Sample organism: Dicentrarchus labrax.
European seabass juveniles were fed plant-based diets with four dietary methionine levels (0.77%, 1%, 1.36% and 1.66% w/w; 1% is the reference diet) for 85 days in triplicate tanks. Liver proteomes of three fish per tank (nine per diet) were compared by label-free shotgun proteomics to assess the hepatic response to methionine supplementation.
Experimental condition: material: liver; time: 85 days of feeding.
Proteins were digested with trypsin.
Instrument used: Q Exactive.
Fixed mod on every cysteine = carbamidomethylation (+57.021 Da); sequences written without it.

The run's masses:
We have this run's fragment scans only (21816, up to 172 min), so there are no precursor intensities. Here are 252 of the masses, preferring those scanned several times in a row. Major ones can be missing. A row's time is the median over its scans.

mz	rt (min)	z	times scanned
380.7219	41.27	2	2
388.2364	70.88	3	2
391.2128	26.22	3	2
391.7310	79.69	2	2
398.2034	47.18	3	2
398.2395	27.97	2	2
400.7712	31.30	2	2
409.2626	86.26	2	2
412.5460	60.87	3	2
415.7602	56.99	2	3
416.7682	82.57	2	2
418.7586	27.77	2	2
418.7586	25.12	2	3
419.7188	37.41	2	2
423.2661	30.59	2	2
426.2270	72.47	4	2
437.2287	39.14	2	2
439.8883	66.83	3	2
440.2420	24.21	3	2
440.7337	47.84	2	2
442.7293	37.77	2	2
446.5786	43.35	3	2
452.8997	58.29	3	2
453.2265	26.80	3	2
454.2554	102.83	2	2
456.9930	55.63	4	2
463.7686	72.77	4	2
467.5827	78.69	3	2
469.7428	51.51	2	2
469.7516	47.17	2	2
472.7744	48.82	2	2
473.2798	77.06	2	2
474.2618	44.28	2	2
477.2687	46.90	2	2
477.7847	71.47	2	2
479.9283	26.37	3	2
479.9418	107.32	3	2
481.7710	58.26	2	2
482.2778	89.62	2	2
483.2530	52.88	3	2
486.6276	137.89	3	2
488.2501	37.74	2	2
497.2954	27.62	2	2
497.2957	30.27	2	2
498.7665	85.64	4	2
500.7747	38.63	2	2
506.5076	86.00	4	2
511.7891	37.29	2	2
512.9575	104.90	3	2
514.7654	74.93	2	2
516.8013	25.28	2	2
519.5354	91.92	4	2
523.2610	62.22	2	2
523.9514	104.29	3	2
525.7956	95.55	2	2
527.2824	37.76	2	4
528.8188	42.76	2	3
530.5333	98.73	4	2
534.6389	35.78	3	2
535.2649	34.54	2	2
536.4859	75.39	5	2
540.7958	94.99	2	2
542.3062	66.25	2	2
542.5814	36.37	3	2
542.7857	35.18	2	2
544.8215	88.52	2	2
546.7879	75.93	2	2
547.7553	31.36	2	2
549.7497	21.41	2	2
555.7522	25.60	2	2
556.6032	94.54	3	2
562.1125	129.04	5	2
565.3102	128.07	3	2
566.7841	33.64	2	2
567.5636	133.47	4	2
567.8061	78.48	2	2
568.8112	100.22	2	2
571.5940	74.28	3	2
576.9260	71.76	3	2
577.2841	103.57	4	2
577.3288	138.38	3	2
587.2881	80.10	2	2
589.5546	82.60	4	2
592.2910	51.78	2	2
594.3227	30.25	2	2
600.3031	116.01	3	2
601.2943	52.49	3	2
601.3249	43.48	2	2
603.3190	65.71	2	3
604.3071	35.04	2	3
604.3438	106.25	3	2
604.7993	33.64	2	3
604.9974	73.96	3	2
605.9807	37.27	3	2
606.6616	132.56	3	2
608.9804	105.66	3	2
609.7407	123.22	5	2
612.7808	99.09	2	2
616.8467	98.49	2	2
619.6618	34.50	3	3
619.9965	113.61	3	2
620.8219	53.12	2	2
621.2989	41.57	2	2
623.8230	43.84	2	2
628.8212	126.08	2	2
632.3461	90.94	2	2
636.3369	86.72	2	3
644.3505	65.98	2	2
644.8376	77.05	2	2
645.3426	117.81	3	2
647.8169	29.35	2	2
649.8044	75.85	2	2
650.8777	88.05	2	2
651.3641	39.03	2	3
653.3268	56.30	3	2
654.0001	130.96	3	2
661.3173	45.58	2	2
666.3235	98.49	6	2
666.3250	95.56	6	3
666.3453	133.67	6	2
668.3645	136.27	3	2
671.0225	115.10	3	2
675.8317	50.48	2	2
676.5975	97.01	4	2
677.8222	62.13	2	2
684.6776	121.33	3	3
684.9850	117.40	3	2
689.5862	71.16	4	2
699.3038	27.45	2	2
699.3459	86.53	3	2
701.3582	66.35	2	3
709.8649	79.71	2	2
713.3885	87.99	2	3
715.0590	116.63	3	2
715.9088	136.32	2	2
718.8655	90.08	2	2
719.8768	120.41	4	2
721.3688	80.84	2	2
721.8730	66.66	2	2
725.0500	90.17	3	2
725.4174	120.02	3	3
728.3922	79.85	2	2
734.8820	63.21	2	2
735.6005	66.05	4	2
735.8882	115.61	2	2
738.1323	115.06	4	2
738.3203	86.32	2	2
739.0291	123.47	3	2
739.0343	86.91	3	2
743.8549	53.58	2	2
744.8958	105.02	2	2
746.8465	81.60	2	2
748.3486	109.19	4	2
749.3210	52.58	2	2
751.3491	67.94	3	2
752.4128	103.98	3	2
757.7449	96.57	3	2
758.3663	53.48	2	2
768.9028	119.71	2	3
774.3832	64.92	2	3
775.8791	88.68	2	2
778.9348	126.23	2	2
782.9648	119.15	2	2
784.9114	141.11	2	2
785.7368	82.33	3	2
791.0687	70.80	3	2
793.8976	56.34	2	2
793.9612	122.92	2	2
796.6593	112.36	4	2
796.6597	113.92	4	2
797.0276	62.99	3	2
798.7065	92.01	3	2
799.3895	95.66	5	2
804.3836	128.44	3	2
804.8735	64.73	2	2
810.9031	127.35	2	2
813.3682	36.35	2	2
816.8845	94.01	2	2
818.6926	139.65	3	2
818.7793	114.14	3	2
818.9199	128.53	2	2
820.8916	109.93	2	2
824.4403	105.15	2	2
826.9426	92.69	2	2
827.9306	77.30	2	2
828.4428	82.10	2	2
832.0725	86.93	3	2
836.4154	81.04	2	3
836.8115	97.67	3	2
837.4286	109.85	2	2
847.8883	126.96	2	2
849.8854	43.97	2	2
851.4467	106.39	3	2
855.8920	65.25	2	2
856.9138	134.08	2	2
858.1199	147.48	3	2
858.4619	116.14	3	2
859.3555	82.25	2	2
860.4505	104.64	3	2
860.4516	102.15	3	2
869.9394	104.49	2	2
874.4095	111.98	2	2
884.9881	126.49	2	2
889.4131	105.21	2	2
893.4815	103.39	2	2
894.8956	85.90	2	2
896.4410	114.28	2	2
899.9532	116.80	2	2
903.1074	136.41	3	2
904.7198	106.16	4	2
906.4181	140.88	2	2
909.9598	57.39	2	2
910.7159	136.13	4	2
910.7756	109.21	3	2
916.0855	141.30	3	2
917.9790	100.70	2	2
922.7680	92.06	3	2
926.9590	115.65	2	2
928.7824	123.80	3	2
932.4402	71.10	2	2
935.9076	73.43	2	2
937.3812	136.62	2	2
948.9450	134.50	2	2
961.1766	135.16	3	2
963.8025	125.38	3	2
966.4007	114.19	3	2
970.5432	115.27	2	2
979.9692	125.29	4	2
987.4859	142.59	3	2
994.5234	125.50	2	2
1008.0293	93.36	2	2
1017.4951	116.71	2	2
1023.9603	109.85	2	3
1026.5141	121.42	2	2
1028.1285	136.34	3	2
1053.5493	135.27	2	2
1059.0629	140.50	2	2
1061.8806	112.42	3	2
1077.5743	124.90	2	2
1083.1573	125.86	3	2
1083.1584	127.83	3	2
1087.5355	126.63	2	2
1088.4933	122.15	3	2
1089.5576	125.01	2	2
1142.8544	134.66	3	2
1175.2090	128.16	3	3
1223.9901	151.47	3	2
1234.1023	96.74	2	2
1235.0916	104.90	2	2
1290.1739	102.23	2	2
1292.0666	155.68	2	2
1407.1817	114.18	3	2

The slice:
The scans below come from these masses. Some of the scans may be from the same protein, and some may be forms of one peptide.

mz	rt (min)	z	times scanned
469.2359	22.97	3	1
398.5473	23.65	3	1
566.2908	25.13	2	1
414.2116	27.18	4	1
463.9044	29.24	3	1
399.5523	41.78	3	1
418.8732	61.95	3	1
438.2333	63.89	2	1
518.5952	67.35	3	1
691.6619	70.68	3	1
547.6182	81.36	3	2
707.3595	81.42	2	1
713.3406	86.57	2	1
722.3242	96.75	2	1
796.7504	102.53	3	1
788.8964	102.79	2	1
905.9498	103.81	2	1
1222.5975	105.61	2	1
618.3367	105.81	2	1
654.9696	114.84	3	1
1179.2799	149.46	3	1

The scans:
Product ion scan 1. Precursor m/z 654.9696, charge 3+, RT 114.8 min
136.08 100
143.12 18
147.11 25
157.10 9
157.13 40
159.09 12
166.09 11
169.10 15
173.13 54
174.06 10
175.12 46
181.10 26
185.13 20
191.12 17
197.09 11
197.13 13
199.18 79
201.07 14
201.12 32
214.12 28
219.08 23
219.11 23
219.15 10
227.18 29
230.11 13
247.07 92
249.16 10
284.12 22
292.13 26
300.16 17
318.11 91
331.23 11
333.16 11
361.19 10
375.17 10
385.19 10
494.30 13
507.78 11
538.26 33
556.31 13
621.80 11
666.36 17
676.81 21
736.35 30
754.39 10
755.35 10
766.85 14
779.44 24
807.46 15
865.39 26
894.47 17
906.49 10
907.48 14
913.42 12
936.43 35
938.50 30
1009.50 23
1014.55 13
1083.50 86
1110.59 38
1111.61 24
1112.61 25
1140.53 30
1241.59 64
Matches:
#1 MDAIYQTMDDLKTFDR (99%)
Source protein: Succinate dehydrogenase [ubiquinone] flavoprotein subunit, mitochondrial (A0A8C4GFF4)
Fragment ions: 136.08 = imm(Y) | 175.12 = y1 | 219.08 = a2 | 219.11 = y3^2+ | 247.07 = b2 | 300.16 = internal DAI | 318.11 = b3 | 538.26 = y4 | 666.36 = y5 | 676.81 = y11-NH3^2+ | 766.85 = y12^2+ | 779.44 = y6 | 894.47 = y7 | 1009.50 = y8 | 1140.53 = y9 | 1241.59 = y10
Likely also present: TVTAMDVVYALK (2+), giving 147.11 = y1 | 201.12 = b2 | 331.23 = y3 | 494.30 = y4 | 807.46 = y7 | 938.50 = y8 | 1110.59 = y10

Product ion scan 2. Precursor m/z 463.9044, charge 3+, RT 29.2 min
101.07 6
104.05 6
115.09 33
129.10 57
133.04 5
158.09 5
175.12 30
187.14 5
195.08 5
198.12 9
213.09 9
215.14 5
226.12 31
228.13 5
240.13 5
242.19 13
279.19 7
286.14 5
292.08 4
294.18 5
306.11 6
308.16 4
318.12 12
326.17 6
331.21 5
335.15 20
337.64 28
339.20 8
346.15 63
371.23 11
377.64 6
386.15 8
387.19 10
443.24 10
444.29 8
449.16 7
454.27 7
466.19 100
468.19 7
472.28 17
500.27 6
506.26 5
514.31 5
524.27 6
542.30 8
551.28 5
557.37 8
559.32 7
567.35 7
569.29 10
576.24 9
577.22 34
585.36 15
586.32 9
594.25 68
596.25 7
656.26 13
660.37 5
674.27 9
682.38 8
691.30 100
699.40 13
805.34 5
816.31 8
Matches:
#1 LKETLNPQMCR (98%)
Source protein: Cytochrome P450 2K1 (A0A8C4HX89)
Fragment ions: 101.07 = imm(Q) | 104.05 = imm(M) | 133.04 = imm(C(cam)) | 158.09 = y1-NH3 | 175.12 = y1 | 187.14 = internal TL-CO | 198.12 = internal PQ-CO | 215.14 = internal TL | 226.12 = internal PQ | 228.13 = internal LN | 242.19 = b2 | 292.08 = internal MC | 318.12 = y2-NH3 | 335.15 = y2 | 337.64 = y5-NH3^2+ | 346.15 = y5^2+ | 371.23 = b3 | 449.16 = y3-NH3 | 454.27 = b4-H2O | 466.19 = y3 | 472.28 = b4 | 557.37 = a5 | 567.35 = b5-H2O | 576.24 = y4-H2O | 577.22 = y4-NH3 | 585.36 = b5 | 594.25 = y4 | 674.27 = y5-NH3 | 682.38 = b6-NH3 | 691.30 = y5 | 699.40 = b6 | 805.34 = y6

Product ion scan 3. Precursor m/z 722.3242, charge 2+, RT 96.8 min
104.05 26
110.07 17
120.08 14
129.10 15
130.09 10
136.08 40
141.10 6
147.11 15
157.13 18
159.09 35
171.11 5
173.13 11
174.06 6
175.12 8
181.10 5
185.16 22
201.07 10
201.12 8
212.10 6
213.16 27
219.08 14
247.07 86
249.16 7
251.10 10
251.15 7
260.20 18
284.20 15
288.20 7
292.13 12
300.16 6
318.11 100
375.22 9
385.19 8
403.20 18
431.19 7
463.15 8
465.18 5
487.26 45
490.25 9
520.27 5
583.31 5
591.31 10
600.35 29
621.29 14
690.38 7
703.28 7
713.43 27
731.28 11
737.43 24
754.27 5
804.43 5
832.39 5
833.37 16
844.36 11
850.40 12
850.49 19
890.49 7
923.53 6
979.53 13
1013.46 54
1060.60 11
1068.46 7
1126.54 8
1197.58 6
Compared with scan 1, this peptide measures about 519.25 Da lighter. Shared peaks include scan 1's b2 and b3. Shifted by that mass: scan 1's y8 to 490.25 (y4 here), y9 to 621.29 (y5 here).
Matches:
#1 MDAIYQTMDDLK (90%)
Source protein: Succinate dehydrogenase [ubiquinone] flavoprotein subunit, mitochondrial (A0A8C4GFF4)
Fragment ions: 104.05 = imm(M) | 129.10 = y1-H2O | 130.09 = y1-NH3 | 136.08 = imm(Y) | 147.11 = y1 | 219.08 = a2 | 247.07 = b2 | 260.20 = y2 | 292.13 = internal YQ | 300.16 = internal DAI | 318.11 = b3 | 375.22 = y3 | 403.20 = a4 | 431.19 = b4 | 463.15 = internal TMDD | 490.25 = y4 | 621.29 = y5 | 832.39 = y7-H2O | 833.37 = y7-NH3 | 850.40 = y7 | 1013.46 = y8 | 1126.54 = y9 | 1197.58 = y10

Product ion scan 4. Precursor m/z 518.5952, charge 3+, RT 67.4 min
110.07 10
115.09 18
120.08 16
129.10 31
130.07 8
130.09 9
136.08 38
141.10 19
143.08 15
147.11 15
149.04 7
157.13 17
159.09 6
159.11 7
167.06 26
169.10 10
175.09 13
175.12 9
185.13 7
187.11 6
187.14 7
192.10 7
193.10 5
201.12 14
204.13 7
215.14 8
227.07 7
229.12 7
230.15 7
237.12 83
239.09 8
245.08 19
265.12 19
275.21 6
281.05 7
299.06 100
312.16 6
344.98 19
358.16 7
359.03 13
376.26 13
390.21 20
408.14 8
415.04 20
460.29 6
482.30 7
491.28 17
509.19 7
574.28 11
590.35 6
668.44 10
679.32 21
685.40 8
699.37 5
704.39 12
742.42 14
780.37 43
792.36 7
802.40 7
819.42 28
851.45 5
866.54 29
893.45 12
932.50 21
Matches:
#1 TYEDILDNVDTKK (99%)
Source protein: Sulfurtransferase (LOC127354484, A0A8P4KQJ4)
Fragment ions: 129.10 = y1-H2O | 130.09 = y1-NH3 | 136.08 = imm(Y) | 147.11 = y1 | 237.12 = a2 | 265.12 = b2 | 275.21 = y2 | 358.16 = internal EDI | 376.26 = y3 | 408.14 = internal YED | 491.28 = y4 | 509.19 = b4 | 590.35 = y5 | 704.39 = y6 | 802.40 = y7-NH3 | 819.42 = y7 | 932.50 = y8

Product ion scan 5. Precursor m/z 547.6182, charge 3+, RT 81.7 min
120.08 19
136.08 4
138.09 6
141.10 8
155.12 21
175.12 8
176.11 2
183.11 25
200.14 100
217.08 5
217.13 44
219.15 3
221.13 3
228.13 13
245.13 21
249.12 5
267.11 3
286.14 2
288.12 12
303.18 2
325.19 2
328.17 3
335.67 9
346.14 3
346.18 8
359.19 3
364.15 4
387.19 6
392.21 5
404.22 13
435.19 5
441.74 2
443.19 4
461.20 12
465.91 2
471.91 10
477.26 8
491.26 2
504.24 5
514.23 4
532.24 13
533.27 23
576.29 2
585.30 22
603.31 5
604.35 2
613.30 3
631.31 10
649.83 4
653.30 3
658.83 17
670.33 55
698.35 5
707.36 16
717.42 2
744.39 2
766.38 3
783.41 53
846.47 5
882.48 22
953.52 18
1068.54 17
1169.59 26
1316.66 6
Matches:
#1 NLPFTDAVIHETQR (99%)
Source protein: Cytochrome P450 2K1 (A0A8C4HX89)
Fragment ions: 120.08 = imm(F) | 175.12 = y1 | 200.14 = a2 | 217.08 = internal TD | 217.13 = internal PF-CO | 221.13 = internal FT-CO | 228.13 = b2 | 245.13 = internal PF | 249.12 = internal FT | 267.11 = internal HE | 286.14 = internal DAV | 288.12 = internal TDA | 303.18 = y2 | 325.19 = b3 | 328.17 = internal PFT-H2O | 335.67 = y5^2+ | 346.14 = internal FTD-H2O | 346.18 = internal PFT | 364.15 = internal FTD | 387.19 = internal TDAV | 392.21 = y6^2+ | 404.22 = y3 | 435.19 = internal FTDA | 441.74 = y7^2+ | 461.20 = internal PFTD | 471.91 = y12^3+ | 477.26 = y8^2+ | 532.24 = internal PFTDA | 533.27 = y4 | 576.29 = y10-H2O^2+ | 585.30 = y10^2+ | 631.31 = internal PFTDAV | 649.83 = y11-H2O^2+ | 653.30 = y5-NH3 | 658.83 = y11^2+ | 670.33 = y5 | 698.35 = y12-H2O^2+ | 707.36 = y12^2+ | 766.38 = y6-NH3 | 783.41 = y6 | 882.48 = y7 | 953.52 = y8 | 1068.54 = y9 | 1169.59 = y10 | 1316.66 = y11

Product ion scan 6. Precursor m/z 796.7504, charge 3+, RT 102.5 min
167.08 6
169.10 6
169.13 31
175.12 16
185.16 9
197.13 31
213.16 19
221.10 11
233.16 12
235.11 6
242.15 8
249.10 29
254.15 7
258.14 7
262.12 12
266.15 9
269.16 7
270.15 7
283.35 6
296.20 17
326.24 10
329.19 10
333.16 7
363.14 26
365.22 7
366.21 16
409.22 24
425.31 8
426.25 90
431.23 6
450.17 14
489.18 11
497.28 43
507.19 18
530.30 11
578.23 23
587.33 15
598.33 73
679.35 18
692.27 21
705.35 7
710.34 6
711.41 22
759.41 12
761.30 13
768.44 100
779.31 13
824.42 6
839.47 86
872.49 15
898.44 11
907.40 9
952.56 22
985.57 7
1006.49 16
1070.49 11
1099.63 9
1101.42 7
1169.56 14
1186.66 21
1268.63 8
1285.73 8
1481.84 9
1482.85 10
Matches:
#1 [Gln->pyro-Glu]-QHNSGANSKPVVSFIAGLTAPPGR (99%)
Source protein: Succinate--CoA ligase [ADP/GDP-forming] subunit alpha, mitochondrial (SUCLG1, A0A8C4J0E8)
Fragment ions: 169.10 = internal AP | 169.13 = internal PV-CO | 175.12 = y1 | 197.13 = internal PV | 221.10 = a2 | 235.11 = internal SF | 242.15 = internal IAG | 249.10 = b2 | 266.15 = internal APP | 270.15 = internal TAP | 296.20 = internal PVV | 329.19 = y3 | 363.14 = b3 | 409.22 = y4-NH3 | 426.25 = y4 | 450.17 = b4 | 489.18 = b5-H2O | 497.28 = y5 | 507.19 = b5 | 530.30 = internal PVVSF | 578.23 = b6 | 598.33 = y6 | 692.27 = b7 | 711.41 = y7 | 761.30 = b8-H2O | 768.44 = y8 | 779.31 = b8 | 839.47 = y9 | 907.40 = b9 | 952.56 = y10 | 1099.63 = y11 | 1186.66 = y12 | 1285.73 = y13 | 1481.84 = y15 | 1482.85 = y15 isotope
Likely also present: VIIVVGDGPGFYTTR (2+), giving 213.16 = b2 | 326.24 = b3 | 425.31 = b4 | 898.44 = y8 | 1070.49 = y10 | 1169.56 = y11 | 1268.63 = y12

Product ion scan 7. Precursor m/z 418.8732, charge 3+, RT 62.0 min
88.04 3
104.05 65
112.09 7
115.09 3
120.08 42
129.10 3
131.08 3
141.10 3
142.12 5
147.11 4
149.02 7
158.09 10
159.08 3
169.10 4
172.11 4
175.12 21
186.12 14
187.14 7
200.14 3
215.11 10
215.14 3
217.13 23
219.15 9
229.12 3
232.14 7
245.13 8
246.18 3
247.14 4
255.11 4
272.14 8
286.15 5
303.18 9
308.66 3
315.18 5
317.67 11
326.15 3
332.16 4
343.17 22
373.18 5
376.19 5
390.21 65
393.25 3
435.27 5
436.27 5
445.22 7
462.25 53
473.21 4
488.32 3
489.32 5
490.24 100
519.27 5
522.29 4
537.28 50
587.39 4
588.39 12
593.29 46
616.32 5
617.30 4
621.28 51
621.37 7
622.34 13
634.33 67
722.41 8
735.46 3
Matches:
#1 RDAFMPFSAGR (99%)
Source protein: Cytochrome P450 2K1 (A0A8C4HX89)
Fragment ions: 88.04 = imm(D) | 104.05 = imm(M) | 112.09 = imm(R-NH3) | 120.08 = imm(F) | 131.08 = internal SA-CO | 158.09 = y1-NH3 | 159.08 = internal SA | 175.12 = y1 | 215.11 = y2-NH3 | 217.13 = internal PF-CO | 232.14 = y2 | 245.13 = internal PF | 255.11 = b2-NH3 | 272.14 = b2 | 286.15 = y3-NH3 | 303.18 = y3 | 308.66 = y6-H2O^2+ | 315.18 = a3 | 317.67 = y6^2+ | 326.15 = b3-NH3 | 332.16 = internal PFS | 343.17 = b3 | 373.18 = y4-NH3 | 390.21 = y4 | 462.25 = a4 | 473.21 = b4-NH3 | 490.24 = b4 | 519.27 = y5-H2O | 537.28 = y5 | 593.29 = a5 | 616.32 = y6-H2O | 617.30 = y6-NH3 | 621.28 = b5 | 634.33 = y6

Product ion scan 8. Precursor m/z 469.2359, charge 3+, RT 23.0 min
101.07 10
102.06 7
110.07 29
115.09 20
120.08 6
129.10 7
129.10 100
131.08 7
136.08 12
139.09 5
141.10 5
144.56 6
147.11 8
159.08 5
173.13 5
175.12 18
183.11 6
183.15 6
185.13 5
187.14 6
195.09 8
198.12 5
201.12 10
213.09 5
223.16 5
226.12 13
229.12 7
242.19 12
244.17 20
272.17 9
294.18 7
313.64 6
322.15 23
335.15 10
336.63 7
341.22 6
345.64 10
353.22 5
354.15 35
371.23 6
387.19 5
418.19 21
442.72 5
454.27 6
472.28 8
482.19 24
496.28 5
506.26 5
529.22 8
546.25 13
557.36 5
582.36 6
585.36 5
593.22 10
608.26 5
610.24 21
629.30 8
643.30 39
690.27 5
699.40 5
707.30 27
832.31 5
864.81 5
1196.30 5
Against scan 2, the neutral mass is about 15.99 Da heavier. The peaks in common include scan 2's b2, b3, b4, b5, b6, y1 and y2. Shifted by that mass, divided by the ion's charge: scan 2's y3 to 482.19, y4 to 610.24, y5 to 707.30, y5^2+ to 354.15.
Matches:
#1 LKETLNPQM[Oxidation]CR (99%)
Source protein: Cytochrome P450 2K1 (A0A8C4HX89)
Fragment ions: 101.07 = imm(Q) | 102.06 = imm(E) | 175.12 = y1 | 242.19 = b2 | 322.15 = y5-CH4SO^2+ | 335.15 = y2 | 345.64 = y5-NH3^2+ | 353.22 = b3-H2O | 354.15 = y5^2+ | 371.23 = b3 | 418.19 = y3-CH4SO | 454.27 = b4-H2O | 472.28 = b4 | 482.19 = y3 | 546.25 = y4-CH4SO | 557.36 = a5 | 585.36 = b5 | 593.22 = y4-NH3 | 610.24 = y4 | 643.30 = y5-CH4SO | 690.27 = y5-NH3 | 699.40 = b6 | 707.30 = y5

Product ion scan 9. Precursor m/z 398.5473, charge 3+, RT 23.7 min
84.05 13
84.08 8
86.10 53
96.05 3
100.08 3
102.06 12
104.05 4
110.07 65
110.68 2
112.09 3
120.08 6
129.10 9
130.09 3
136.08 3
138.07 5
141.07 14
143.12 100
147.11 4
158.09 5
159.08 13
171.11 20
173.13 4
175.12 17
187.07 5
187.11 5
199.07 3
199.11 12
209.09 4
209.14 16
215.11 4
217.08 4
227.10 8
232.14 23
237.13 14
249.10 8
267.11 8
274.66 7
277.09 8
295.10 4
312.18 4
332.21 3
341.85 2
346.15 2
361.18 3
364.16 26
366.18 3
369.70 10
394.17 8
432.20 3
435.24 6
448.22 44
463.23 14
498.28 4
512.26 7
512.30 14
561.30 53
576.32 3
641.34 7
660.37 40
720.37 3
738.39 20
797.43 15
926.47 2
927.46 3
Matches:
#1 AVPEHVISEGR (99%)
Source protein: Sulfurtransferase (LOC127354484, A0A8P4KQJ4)
Fragment ions: 84.05 = imm(E-H2O) | 86.10 = imm(L/I) | 102.06 = imm(E) | 110.07 = imm(H) | 112.09 = imm(R-NH3) | 143.12 = a2 | 158.09 = y1-NH3 | 159.08 = internal EG-CO | 171.11 = b2 | 175.12 = y1 | 187.07 = internal EG | 199.07 = internal SE-H2O | 199.11 = internal PE-CO | 209.09 = internal PE-H2O | 209.14 = internal HV-CO | 215.11 = y2-NH3 | 217.08 = internal SE | 227.10 = internal PE | 232.14 = y2 | 237.13 = internal HV | 249.10 = internal EH-H2O | 267.11 = internal EH | 341.85 = y9^3+ | 346.15 = internal PEH-H2O | 361.18 = y3 | 364.16 = internal PEH | 366.18 = internal EHV | 448.22 = y4 | 463.23 = internal VPEH | 512.26 = y9^2+ | 561.30 = y5 | 576.32 = internal PEHVI | 660.37 = y6 | 797.43 = y7 | 926.47 = y8

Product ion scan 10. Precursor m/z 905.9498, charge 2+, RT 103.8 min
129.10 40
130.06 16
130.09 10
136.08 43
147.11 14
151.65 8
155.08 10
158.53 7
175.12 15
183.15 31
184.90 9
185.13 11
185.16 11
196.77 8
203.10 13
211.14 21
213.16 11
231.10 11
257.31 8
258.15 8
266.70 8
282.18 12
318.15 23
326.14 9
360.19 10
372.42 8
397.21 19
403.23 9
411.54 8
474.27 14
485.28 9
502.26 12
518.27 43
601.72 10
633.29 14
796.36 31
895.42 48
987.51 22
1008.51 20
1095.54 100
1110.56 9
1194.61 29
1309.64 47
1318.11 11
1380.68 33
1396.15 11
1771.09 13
Matches:
#1 YGPLADVSIVYDQQSR (99%)
Source protein: Transformer-2 protein homolog beta (tra2b, A0A8C4HZU6)
Fragment ions: 136.08 = imm(Y) | 155.08 = internal GP | 175.12 = y1 | 183.15 = internal PL-CO | 185.13 = internal LA | 185.16 = internal IV-CO | 211.14 = internal PL | 213.16 = internal IV | 282.18 = internal PLA | 318.15 = b3 | 397.21 = internal PLAD | 474.27 = a5 | 502.26 = b5 | 518.27 = y4 | 633.29 = y5 | 796.36 = y6 | 895.42 = y7 | 1008.51 = y8 | 1095.54 = y9 | 1194.61 = y10 | 1309.64 = y11 | 1380.68 = y12

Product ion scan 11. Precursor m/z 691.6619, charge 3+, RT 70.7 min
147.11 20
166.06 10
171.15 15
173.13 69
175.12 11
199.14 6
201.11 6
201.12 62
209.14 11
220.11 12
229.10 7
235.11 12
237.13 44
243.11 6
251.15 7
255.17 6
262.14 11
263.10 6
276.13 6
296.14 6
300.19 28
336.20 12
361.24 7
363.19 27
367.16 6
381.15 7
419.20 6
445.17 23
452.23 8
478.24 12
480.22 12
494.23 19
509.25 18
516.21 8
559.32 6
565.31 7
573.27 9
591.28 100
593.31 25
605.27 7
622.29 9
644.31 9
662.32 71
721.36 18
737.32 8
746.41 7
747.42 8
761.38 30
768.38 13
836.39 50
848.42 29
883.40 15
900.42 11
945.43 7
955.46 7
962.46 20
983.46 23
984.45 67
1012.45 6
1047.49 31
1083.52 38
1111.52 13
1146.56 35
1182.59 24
Matches:
#1 VDQHLQDFQNSVAPMTDK (99%)
Source protein: Apolipoprotein A-IV (LOC127366627, A0A8C4DA12)
Fragment ions: 147.11 = y1 | 201.11 = internal PM-CO | 229.10 = internal PM | 235.11 = internal DF-CO | 243.11 = internal QN | 251.15 = internal HL | 262.14 = y2 | 263.10 = internal DF | 276.13 = internal FQ | 296.14 = y5^2+ | 363.19 = y3 | 381.15 = internal DQH | 445.17 = internal PMTD | 452.23 = a4 | 480.22 = b4 | 494.23 = y4 | 565.31 = a5 | 573.27 = y5-H2O | 591.28 = y5 | 593.31 = b5 | 644.31 = y6-H2O | 662.32 = y6 | 721.36 = b6 | 761.38 = y7 | 836.39 = b7 | 848.42 = y8 | 945.43 = y9-NH3 | 955.46 = a8 | 962.46 = y9 | 983.46 = b8 | 1083.52 = a9 | 1111.52 = b9

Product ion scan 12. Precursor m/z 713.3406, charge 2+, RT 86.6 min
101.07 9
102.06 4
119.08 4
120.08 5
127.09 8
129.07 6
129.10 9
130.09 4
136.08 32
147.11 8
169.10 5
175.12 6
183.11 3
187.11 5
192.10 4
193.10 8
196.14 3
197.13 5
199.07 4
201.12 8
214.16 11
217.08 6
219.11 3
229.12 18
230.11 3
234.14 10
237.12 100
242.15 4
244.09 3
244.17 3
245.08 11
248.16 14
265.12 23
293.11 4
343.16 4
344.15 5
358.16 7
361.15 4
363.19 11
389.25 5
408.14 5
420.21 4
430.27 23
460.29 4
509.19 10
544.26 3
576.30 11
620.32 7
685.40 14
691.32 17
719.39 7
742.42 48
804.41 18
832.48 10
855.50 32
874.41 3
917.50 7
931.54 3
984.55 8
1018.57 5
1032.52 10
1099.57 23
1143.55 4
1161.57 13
Against scan 4, the neutral mass is about 128.10 Da lighter. Shared peaks include scan 4's b2, b4 and y1. Moved by the same mass: that scan's y3 to 248.16 (y2 here), y4 to 363.19 (y3 here), y6 to 576.30 (y5 here), y7 to 691.32 (y6 here), y8 to 804.41 (y7 here).
Matches:
#1 TYEDILDNVDTK (99%)
Source protein: Sulfurtransferase (LOC127354484, A0A8P4KQJ4)
Fragment ions: 102.06 = imm(E) | 129.10 = y1-H2O | 130.09 = y1-NH3 | 136.08 = imm(Y) | 147.11 = y1 | 199.07 = internal DT-H2O | 201.12 = internal DI-CO | 217.08 = internal DT | 229.12 = internal DI | 237.12 = a2 | 245.08 = internal ED | 248.16 = y2 | 265.12 = b2 | 293.11 = internal YE | 343.16 = internal LDN | 358.16 = internal EDI | 363.19 = y3 | 408.14 = internal YED | 509.19 = b4 | 576.30 = y5 | 691.32 = y6 | 804.41 = y7 | 917.50 = y8 | 1032.52 = y9 | 1143.55 = y10-H2O | 1161.57 = y10

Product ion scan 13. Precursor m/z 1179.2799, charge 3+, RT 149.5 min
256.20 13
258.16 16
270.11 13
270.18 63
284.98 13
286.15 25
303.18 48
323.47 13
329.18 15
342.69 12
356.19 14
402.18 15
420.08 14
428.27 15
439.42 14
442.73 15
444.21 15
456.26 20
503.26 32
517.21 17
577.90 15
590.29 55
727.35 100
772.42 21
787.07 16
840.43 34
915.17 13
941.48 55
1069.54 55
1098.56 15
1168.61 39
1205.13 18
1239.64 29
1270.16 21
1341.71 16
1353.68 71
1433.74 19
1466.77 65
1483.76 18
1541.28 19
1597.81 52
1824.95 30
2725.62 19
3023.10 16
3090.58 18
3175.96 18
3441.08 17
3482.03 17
Matches:
#1 GIVWNTDLVETLELQNLMLNAVQTIHSAEQR (99%)
Source protein: Succinate dehydrogenase [ubiquinone] flavoprotein subunit, mitochondrial (A0A8C4GFF4)
Fragment ions: 270.18 = b3 | 286.15 = y2-NH3 | 303.18 = y2 | 329.18 = internal VQT | 356.19 = internal LQN | 402.18 = internal WNT | 428.27 = a4 | 444.21 = internal NTDL | 456.26 = b4 | 503.26 = y4 | 517.21 = internal WNTD | 590.29 = y5 | 727.35 = y6 | 840.43 = y7 | 941.48 = y8 | 1069.54 = y9 | 1168.61 = y10 | 1205.13 = y21^2+ | 1239.64 = y11 | 1341.71 = b12 | 1353.68 = y12 | 1466.77 = y13 | 1483.76 = y26^2+ | 1597.81 = y14 | 1824.95 = y16

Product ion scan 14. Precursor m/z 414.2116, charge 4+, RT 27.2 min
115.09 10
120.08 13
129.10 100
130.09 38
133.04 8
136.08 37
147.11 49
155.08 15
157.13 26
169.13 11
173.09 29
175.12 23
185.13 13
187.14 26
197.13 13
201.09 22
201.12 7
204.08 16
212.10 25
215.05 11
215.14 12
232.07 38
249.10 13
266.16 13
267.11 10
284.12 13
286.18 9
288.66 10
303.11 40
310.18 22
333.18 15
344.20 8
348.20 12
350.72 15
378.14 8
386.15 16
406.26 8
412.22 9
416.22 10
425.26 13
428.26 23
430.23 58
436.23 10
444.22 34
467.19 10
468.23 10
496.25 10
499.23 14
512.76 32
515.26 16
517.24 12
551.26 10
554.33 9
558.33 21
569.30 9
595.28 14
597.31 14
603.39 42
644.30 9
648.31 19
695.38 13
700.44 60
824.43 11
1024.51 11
Matches:
#1 ACALTIAEEHKPGEK (99%)
Source protein: Succinate dehydrogenase [ubiquinone] flavoprotein subunit, mitochondrial (A0A8C4GFF4)
Fragment ions: 129.10 = y1-H2O | 130.09 = y1-NH3 | 133.04 = imm(C(cam)) | 147.11 = y1 | 204.08 = a2 | 232.07 = b2 | 284.12 = internal PGE | 286.18 = internal ALT | 303.11 = b3 | 333.18 = y3 | 348.20 = y6^2+ | 412.22 = y4-H2O | 430.23 = y4 | 467.19 = internal AEEH | 468.23 = y8-H2O^2+ | 499.23 = b5-H2O | 512.76 = y9^2+ | 517.24 = b5 | 558.33 = y5 | 569.30 = y10^2+ | 695.38 = y6 | 824.43 = y7 | 1024.51 = y9

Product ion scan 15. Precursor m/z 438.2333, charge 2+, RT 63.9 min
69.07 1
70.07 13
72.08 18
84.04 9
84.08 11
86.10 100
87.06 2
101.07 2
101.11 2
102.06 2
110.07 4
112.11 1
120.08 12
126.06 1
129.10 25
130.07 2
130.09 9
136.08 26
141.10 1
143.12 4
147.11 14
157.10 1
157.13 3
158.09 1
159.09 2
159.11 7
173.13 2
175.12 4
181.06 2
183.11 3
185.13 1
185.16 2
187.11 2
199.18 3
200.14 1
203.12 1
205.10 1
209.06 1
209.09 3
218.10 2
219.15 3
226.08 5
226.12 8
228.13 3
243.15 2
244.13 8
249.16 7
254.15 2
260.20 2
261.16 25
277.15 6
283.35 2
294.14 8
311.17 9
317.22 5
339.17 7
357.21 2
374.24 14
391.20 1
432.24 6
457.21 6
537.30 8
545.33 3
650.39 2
Matches:
#1 [Gln->pyro-Glu]-QNLYINK (99%)
Source protein: Succinate--CoA ligase [ADP/GDP-forming] subunit alpha, mitochondrial (SUCLG1, A0A8C4J0E8)
Fragment ions: 84.04 = a1 | 84.08 = imm(K-NH3) | 86.10 = imm(L/I) | 87.06 = imm(N) | 101.07 = imm(Q) | 101.11 = imm(K) | 129.10 = y1-H2O | 130.09 = y1-NH3 | 136.08 = imm(Y) | 147.11 = y1 | 200.14 = internal NL-CO | 209.06 = b2-NH3 | 226.08 = b2 | 228.13 = internal NL | 243.15 = y2-H2O | 244.13 = y2-NH3 | 249.16 = internal LY-CO | 261.16 = y2 | 277.15 = internal LY | 311.17 = a3 | 339.17 = b3 | 357.21 = y3-NH3 | 374.24 = y3 | 391.20 = internal NLY | 537.30 = y4 | 650.39 = y5

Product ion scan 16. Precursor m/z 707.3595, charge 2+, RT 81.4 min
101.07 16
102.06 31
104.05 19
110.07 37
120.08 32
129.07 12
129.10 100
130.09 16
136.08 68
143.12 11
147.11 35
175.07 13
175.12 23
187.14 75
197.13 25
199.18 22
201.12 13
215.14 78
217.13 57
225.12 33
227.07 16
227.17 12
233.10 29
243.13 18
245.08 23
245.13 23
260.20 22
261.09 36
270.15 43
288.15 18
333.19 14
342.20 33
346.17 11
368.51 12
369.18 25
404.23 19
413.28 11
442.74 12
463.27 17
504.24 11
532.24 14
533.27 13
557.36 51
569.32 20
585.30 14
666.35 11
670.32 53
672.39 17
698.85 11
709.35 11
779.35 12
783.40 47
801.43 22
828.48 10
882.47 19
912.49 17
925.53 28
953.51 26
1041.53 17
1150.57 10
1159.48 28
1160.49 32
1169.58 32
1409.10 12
Against scan 5, the neutral mass is about 227.13 Da lighter. Shared peaks include that scan's y3, y4, y5, y6, y7, y8, y10 and y10^2+.
Matches:
#1 PFTDAVIHETQR (99%)
Source protein: Cytochrome P450 2K1 (A0A8C4HX89)
Fragment ions: 101.07 = imm(Q) | 102.06 = imm(E) | 110.07 = imm(H) | 120.08 = imm(F) | 175.12 = y1 | 217.13 = a2 | 245.13 = b2 | 346.17 = b3 | 404.23 = y3 | 504.24 = a5 | 532.24 = b5 | 533.27 = y4 | 585.30 = y10^2+ | 670.32 = y5 | 698.85 = precursor-NH3^2+ | 783.40 = y6 | 882.47 = y7 | 953.51 = y8 | 1169.58 = y10

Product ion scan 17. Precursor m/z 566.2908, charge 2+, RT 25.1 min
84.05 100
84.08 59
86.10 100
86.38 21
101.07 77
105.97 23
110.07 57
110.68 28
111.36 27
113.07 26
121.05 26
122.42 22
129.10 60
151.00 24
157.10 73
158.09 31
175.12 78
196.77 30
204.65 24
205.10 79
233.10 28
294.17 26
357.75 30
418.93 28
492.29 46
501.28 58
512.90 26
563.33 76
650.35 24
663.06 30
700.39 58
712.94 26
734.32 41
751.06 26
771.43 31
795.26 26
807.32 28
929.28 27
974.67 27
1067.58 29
Matches:
#1 TMQAHAAVFR (99%)
Source protein: Succinate dehydrogenase [ubiquinone] flavoprotein subunit, mitochondrial (A0A8C4GFF4)
Fragment ions: 84.05 = imm(Q-NH3) | 101.07 = imm(Q) | 110.07 = imm(H) | 158.09 = y1-NH3 | 175.12 = y1 | 205.10 = a2 | 233.10 = b2 | 492.29 = y4 | 563.33 = y5 | 700.39 = y6 | 771.43 = y7

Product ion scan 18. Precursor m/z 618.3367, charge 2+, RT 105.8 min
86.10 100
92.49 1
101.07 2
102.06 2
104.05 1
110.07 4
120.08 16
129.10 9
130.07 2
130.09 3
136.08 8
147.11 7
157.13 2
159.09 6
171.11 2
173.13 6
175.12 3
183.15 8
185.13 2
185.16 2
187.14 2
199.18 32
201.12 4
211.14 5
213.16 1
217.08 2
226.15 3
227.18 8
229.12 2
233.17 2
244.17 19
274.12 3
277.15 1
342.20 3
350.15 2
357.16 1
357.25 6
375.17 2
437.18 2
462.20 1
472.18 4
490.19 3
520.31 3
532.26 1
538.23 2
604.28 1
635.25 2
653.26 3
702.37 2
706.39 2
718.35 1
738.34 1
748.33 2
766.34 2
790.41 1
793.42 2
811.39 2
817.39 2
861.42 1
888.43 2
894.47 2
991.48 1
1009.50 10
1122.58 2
Matches:
#1 ILDTSWYLPK (99%)
Source protein: Sulfurtransferase (LOC127354484, A0A8P4KQJ4)
Fragment ions: 86.10 = imm(L/I) | 129.10 = y1-H2O | 130.09 = y1-NH3 | 136.08 = imm(Y) | 147.11 = y1 | 159.09 = imm(W) | 183.15 = internal LP-CO | 199.18 = a2 | 201.12 = internal LD-CO | 211.14 = internal LP | 217.08 = internal DT | 226.15 = y2-H2O | 227.18 = b2 | 229.12 = internal LD | 244.17 = y2 | 274.12 = internal SW | 277.15 = internal YL | 342.20 = b3 | 350.15 = internal WY | 357.16 = internal TSW-H2O | 357.25 = y3 | 375.17 = internal TSW | 437.18 = internal SWY | 490.19 = internal DTSW | 520.31 = y4 | 538.23 = internal TSWY | 706.39 = y5 | 793.42 = y6 | 861.42 = b7-H2O | 894.47 = y7 | 991.48 = y8-H2O | 1009.50 = y8 | 1122.58 = y9

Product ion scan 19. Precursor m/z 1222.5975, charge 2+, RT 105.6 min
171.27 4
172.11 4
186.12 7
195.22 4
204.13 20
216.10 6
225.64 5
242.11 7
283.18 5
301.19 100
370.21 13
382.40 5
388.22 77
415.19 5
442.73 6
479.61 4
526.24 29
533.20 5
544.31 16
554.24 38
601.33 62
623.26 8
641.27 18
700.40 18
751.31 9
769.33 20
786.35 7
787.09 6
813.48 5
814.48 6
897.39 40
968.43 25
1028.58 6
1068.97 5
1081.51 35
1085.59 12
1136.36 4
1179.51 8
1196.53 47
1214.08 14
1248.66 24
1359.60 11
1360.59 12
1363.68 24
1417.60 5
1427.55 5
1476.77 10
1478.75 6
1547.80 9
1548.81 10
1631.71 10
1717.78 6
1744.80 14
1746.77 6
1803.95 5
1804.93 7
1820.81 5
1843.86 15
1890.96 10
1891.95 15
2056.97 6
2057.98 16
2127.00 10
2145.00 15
Matches:
#1 [Gln->pyro-Glu]-QGTFHSQQALDYGSQLVGGVSPGK (99%)
Source protein: Succinate--CoA ligase [ADP/GDP-forming] subunit alpha, mitochondrial (SUCLG1, A0A8C4J0E8)
Fragment ions: 186.12 = y2-H2O | 204.13 = y2 | 216.10 = internal SQ | 242.11 = a3 | 283.18 = y3-H2O | 301.19 = y3 | 370.21 = y4-H2O | 388.22 = y4 | 415.19 = internal SQQA | 526.24 = a5 | 544.31 = y6 | 554.24 = b5 | 601.33 = y7 | 623.26 = b6-H2O | 641.27 = b6 | 700.40 = y8 | 751.31 = b7-H2O | 769.33 = b7 | 813.48 = y9 | 897.39 = b8 | 968.43 = b9 | 1028.58 = y11 | 1081.51 = b10 | 1085.59 = y12 | 1179.51 = b11-NH3 | 1196.53 = b11 | 1214.08 = precursor-NH3^2+ | 1248.66 = y13 | 1359.60 = b12 | 1360.59 = b12 isotope | 1363.68 = y14 | 1476.77 = y15 | 1547.80 = y16 | 1548.81 = y16 isotope | 1631.71 = b15 | 1744.80 = b16 | 1843.86 = b17 | 1890.96 = y19 | 2056.97 = b20

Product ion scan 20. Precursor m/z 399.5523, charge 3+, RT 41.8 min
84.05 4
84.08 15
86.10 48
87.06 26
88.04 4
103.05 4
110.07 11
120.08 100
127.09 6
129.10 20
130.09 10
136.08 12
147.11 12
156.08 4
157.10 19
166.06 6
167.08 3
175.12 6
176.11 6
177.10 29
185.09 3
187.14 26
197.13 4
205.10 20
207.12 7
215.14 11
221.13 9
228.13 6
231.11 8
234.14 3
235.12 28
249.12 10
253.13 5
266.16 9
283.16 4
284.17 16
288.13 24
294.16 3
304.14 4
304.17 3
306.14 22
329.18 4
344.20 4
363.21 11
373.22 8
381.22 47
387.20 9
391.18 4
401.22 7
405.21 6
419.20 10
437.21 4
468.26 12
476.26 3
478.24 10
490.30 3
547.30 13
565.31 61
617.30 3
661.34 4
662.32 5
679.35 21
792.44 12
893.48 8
Matches:
#1 VGFTLNPSPHK (99%)
Source protein: Cytochrome P450 2K1 (A0A8C4HX89)
Fragment ions: 84.08 = imm(K-NH3) | 86.10 = imm(L/I) | 87.06 = imm(N) | 110.07 = imm(H) | 120.08 = imm(F) | 129.10 = a2 | 130.09 = y1-NH3 | 147.11 = y1 | 157.10 = b2 | 167.08 = internal PS-H2O | 177.10 = internal GF-CO | 185.09 = internal PS | 187.14 = internal TL-CO | 197.13 = internal TL-H2O | 205.10 = internal GF | 207.12 = internal PH-CO | 215.14 = internal TL | 221.13 = internal FT-CO | 228.13 = internal LN | 231.11 = internal FT-H2O | 235.12 = internal PH | 249.12 = internal FT | 266.16 = y2-H2O | 283.16 = y5^2+ | 284.17 = y2 | 288.13 = internal GFT-H2O | 304.17 = b3 | 306.14 = internal GFT | 329.18 = internal TLN | 363.21 = y3-H2O | 381.22 = y3 | 387.20 = b4-H2O | 405.21 = b4 | 419.20 = internal PSPH | 468.26 = y4 | 547.30 = y5-H2O | 565.31 = y5 | 661.34 = y6-H2O | 662.32 = y6-NH3 | 679.35 = y6 | 792.44 = y7 | 893.48 = y8

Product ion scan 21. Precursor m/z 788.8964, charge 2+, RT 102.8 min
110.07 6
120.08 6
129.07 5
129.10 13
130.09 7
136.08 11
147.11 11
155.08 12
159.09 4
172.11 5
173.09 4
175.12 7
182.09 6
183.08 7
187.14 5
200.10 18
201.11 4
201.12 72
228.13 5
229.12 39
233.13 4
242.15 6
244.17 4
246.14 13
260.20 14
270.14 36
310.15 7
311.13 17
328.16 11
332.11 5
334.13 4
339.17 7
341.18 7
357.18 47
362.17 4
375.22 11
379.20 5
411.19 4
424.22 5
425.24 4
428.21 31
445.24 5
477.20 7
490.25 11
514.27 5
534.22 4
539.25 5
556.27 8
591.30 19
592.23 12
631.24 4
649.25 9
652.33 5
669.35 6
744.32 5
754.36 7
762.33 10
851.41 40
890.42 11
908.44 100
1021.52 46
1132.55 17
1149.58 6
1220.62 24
Matches:
#1 DLQAQLGPYTDDLK (99%)
Source protein: Apolipoprotein A-IV (LOC127366627, A0A8C4DA12)
Fragment ions: 129.10 = y1-H2O | 130.09 = y1-NH3 | 136.08 = imm(Y) | 147.11 = y1 | 155.08 = internal GP | 172.11 = internal QA-CO | 200.10 = internal QA | 201.12 = a2 | 229.12 = b2 | 242.15 = internal LQ | 260.20 = y2 | 328.16 = internal QAQ | 332.11 = internal TDD | 339.17 = b3-H2O | 357.18 = b3 | 362.17 = internal PYT | 375.22 = y3 | 411.19 = b4-NH3 | 428.21 = b4 | 477.20 = internal PYTD | 490.25 = y4 | 539.25 = b5-NH3 | 556.27 = b5 | 591.30 = y5 | 592.23 = internal PYTDD | 652.33 = b6-NH3 | 669.35 = b6 | 754.36 = y6 | 851.41 = y7 | 890.42 = y8-H2O | 908.44 = y8 | 1021.52 = y9 | 1132.55 = y10-NH3 | 1149.58 = y10 | 1220.62 = y11

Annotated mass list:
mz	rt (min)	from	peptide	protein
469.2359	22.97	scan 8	LKETLNPQM[Oxidation]CR	Cytochrome P450 2K1 (A0A8C4HX89)
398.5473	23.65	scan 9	AVPEHVISEGR	Sulfurtransferase (A0A8P4KQJ4)
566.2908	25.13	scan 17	TMQAHAAVFR	Succinate dehydrogenase [ubiquinone] flavoprotein subunit, mitochondrial (A0A8C4GFF4)
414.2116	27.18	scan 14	ACALTIAEEHKPGEK	Succinate dehydrogenase [ubiquinone] flavoprotein subunit, mitochondrial (A0A8C4GFF4)
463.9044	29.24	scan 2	LKETLNPQMCR	Cytochrome P450 2K1 (A0A8C4HX89)
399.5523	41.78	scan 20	VGFTLNPSPHK	Cytochrome P450 2K1 (A0A8C4HX89)
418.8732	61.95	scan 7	RDAFMPFSAGR	Cytochrome P450 2K1 (A0A8C4HX89)
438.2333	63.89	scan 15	[Gln->pyro-Glu]-QNLYINK	SUCLG1
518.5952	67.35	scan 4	TYEDILDNVDTKK	Sulfurtransferase (A0A8P4KQJ4)
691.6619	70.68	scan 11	VDQHLQDFQNSVAPMTDK	Apolipoprotein A-IV (A0A8C4DA12)
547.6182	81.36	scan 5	NLPFTDAVIHETQR	Cytochrome P450 2K1 (A0A8C4HX89)
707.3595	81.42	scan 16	PFTDAVIHETQR	Cytochrome P450 2K1 (A0A8C4HX89)
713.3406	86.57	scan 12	TYEDILDNVDTK	Sulfurtransferase (A0A8P4KQJ4)
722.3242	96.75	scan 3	MDAIYQTMDDLK	Succinate dehydrogenase [ubiquinone] flavoprotein subunit, mitochondrial (A0A8C4GFF4)
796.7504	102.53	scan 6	[Gln->pyro-Glu]-QHNSGANSKPVVSFIAGLTAPPGR	SUCLG1
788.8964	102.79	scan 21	DLQAQLGPYTDDLK	Apolipoprotein A-IV (A0A8C4DA12)
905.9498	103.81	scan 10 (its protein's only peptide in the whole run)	YGPLADVSIVYDQQSR	tra2b (rests on one peptide)
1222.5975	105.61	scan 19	[Gln->pyro-Glu]-QGTFHSQQALDYGSQLVGGVSPGK	SUCLG1
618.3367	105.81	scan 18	ILDTSWYLPK	Sulfurtransferase (A0A8P4KQJ4)
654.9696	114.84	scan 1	MDAIYQTMDDLKTFDR	Succinate dehydrogenase [ubiquinone] flavoprotein subunit, mitochondrial (A0A8C4GFF4)
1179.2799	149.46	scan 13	GIVWNTDLVETLELQNLMLNAVQTIHSAEQR	Succinate dehydrogenase [ubiquinone] flavoprotein subunit, mitochondrial (A0A8C4GFF4)

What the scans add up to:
- Scans 1, 3, 13, 14 and 17: 5 peptides of Succinate dehydrogenase [ubiquinone] flavoprotein subunit, mitochondrial (A0A8C4GFF4). These scans cover residues 539-553, 591-600 and 612-658 of its 737 residues.
- Scans 2, 5, 7, 8, 16 and 20: 5 peptides of Cytochrome P450 2K1 (A0A8C4HX89). These scans cover residues 263-273, 357-370, 435-445 and 488-498 of its 504 residues.
- Scans 4, 9, 12 and 18: 4 peptides of Sulfurtransferase (LOC127354484, A0A8P4KQJ4). These scans cover residues 26-35, 160-172 and 278-288 of its 292 residues.
- Scans 6, 15 and 19: 3 peptides of Succinate--CoA ligase [ADP/GDP-forming] subunit alpha, mitochondrial (SUCLG1, A0A8C4J0E8). These scans cover residues 26-32, 45-68 and 250-273 of its 324 residues.
- Scans 11 and 21: 2 peptides of Apolipoprotein A-IV (LOC127366627, A0A8C4DA12). These scans cover residues 177-190 and 193-210 of its 259 residues.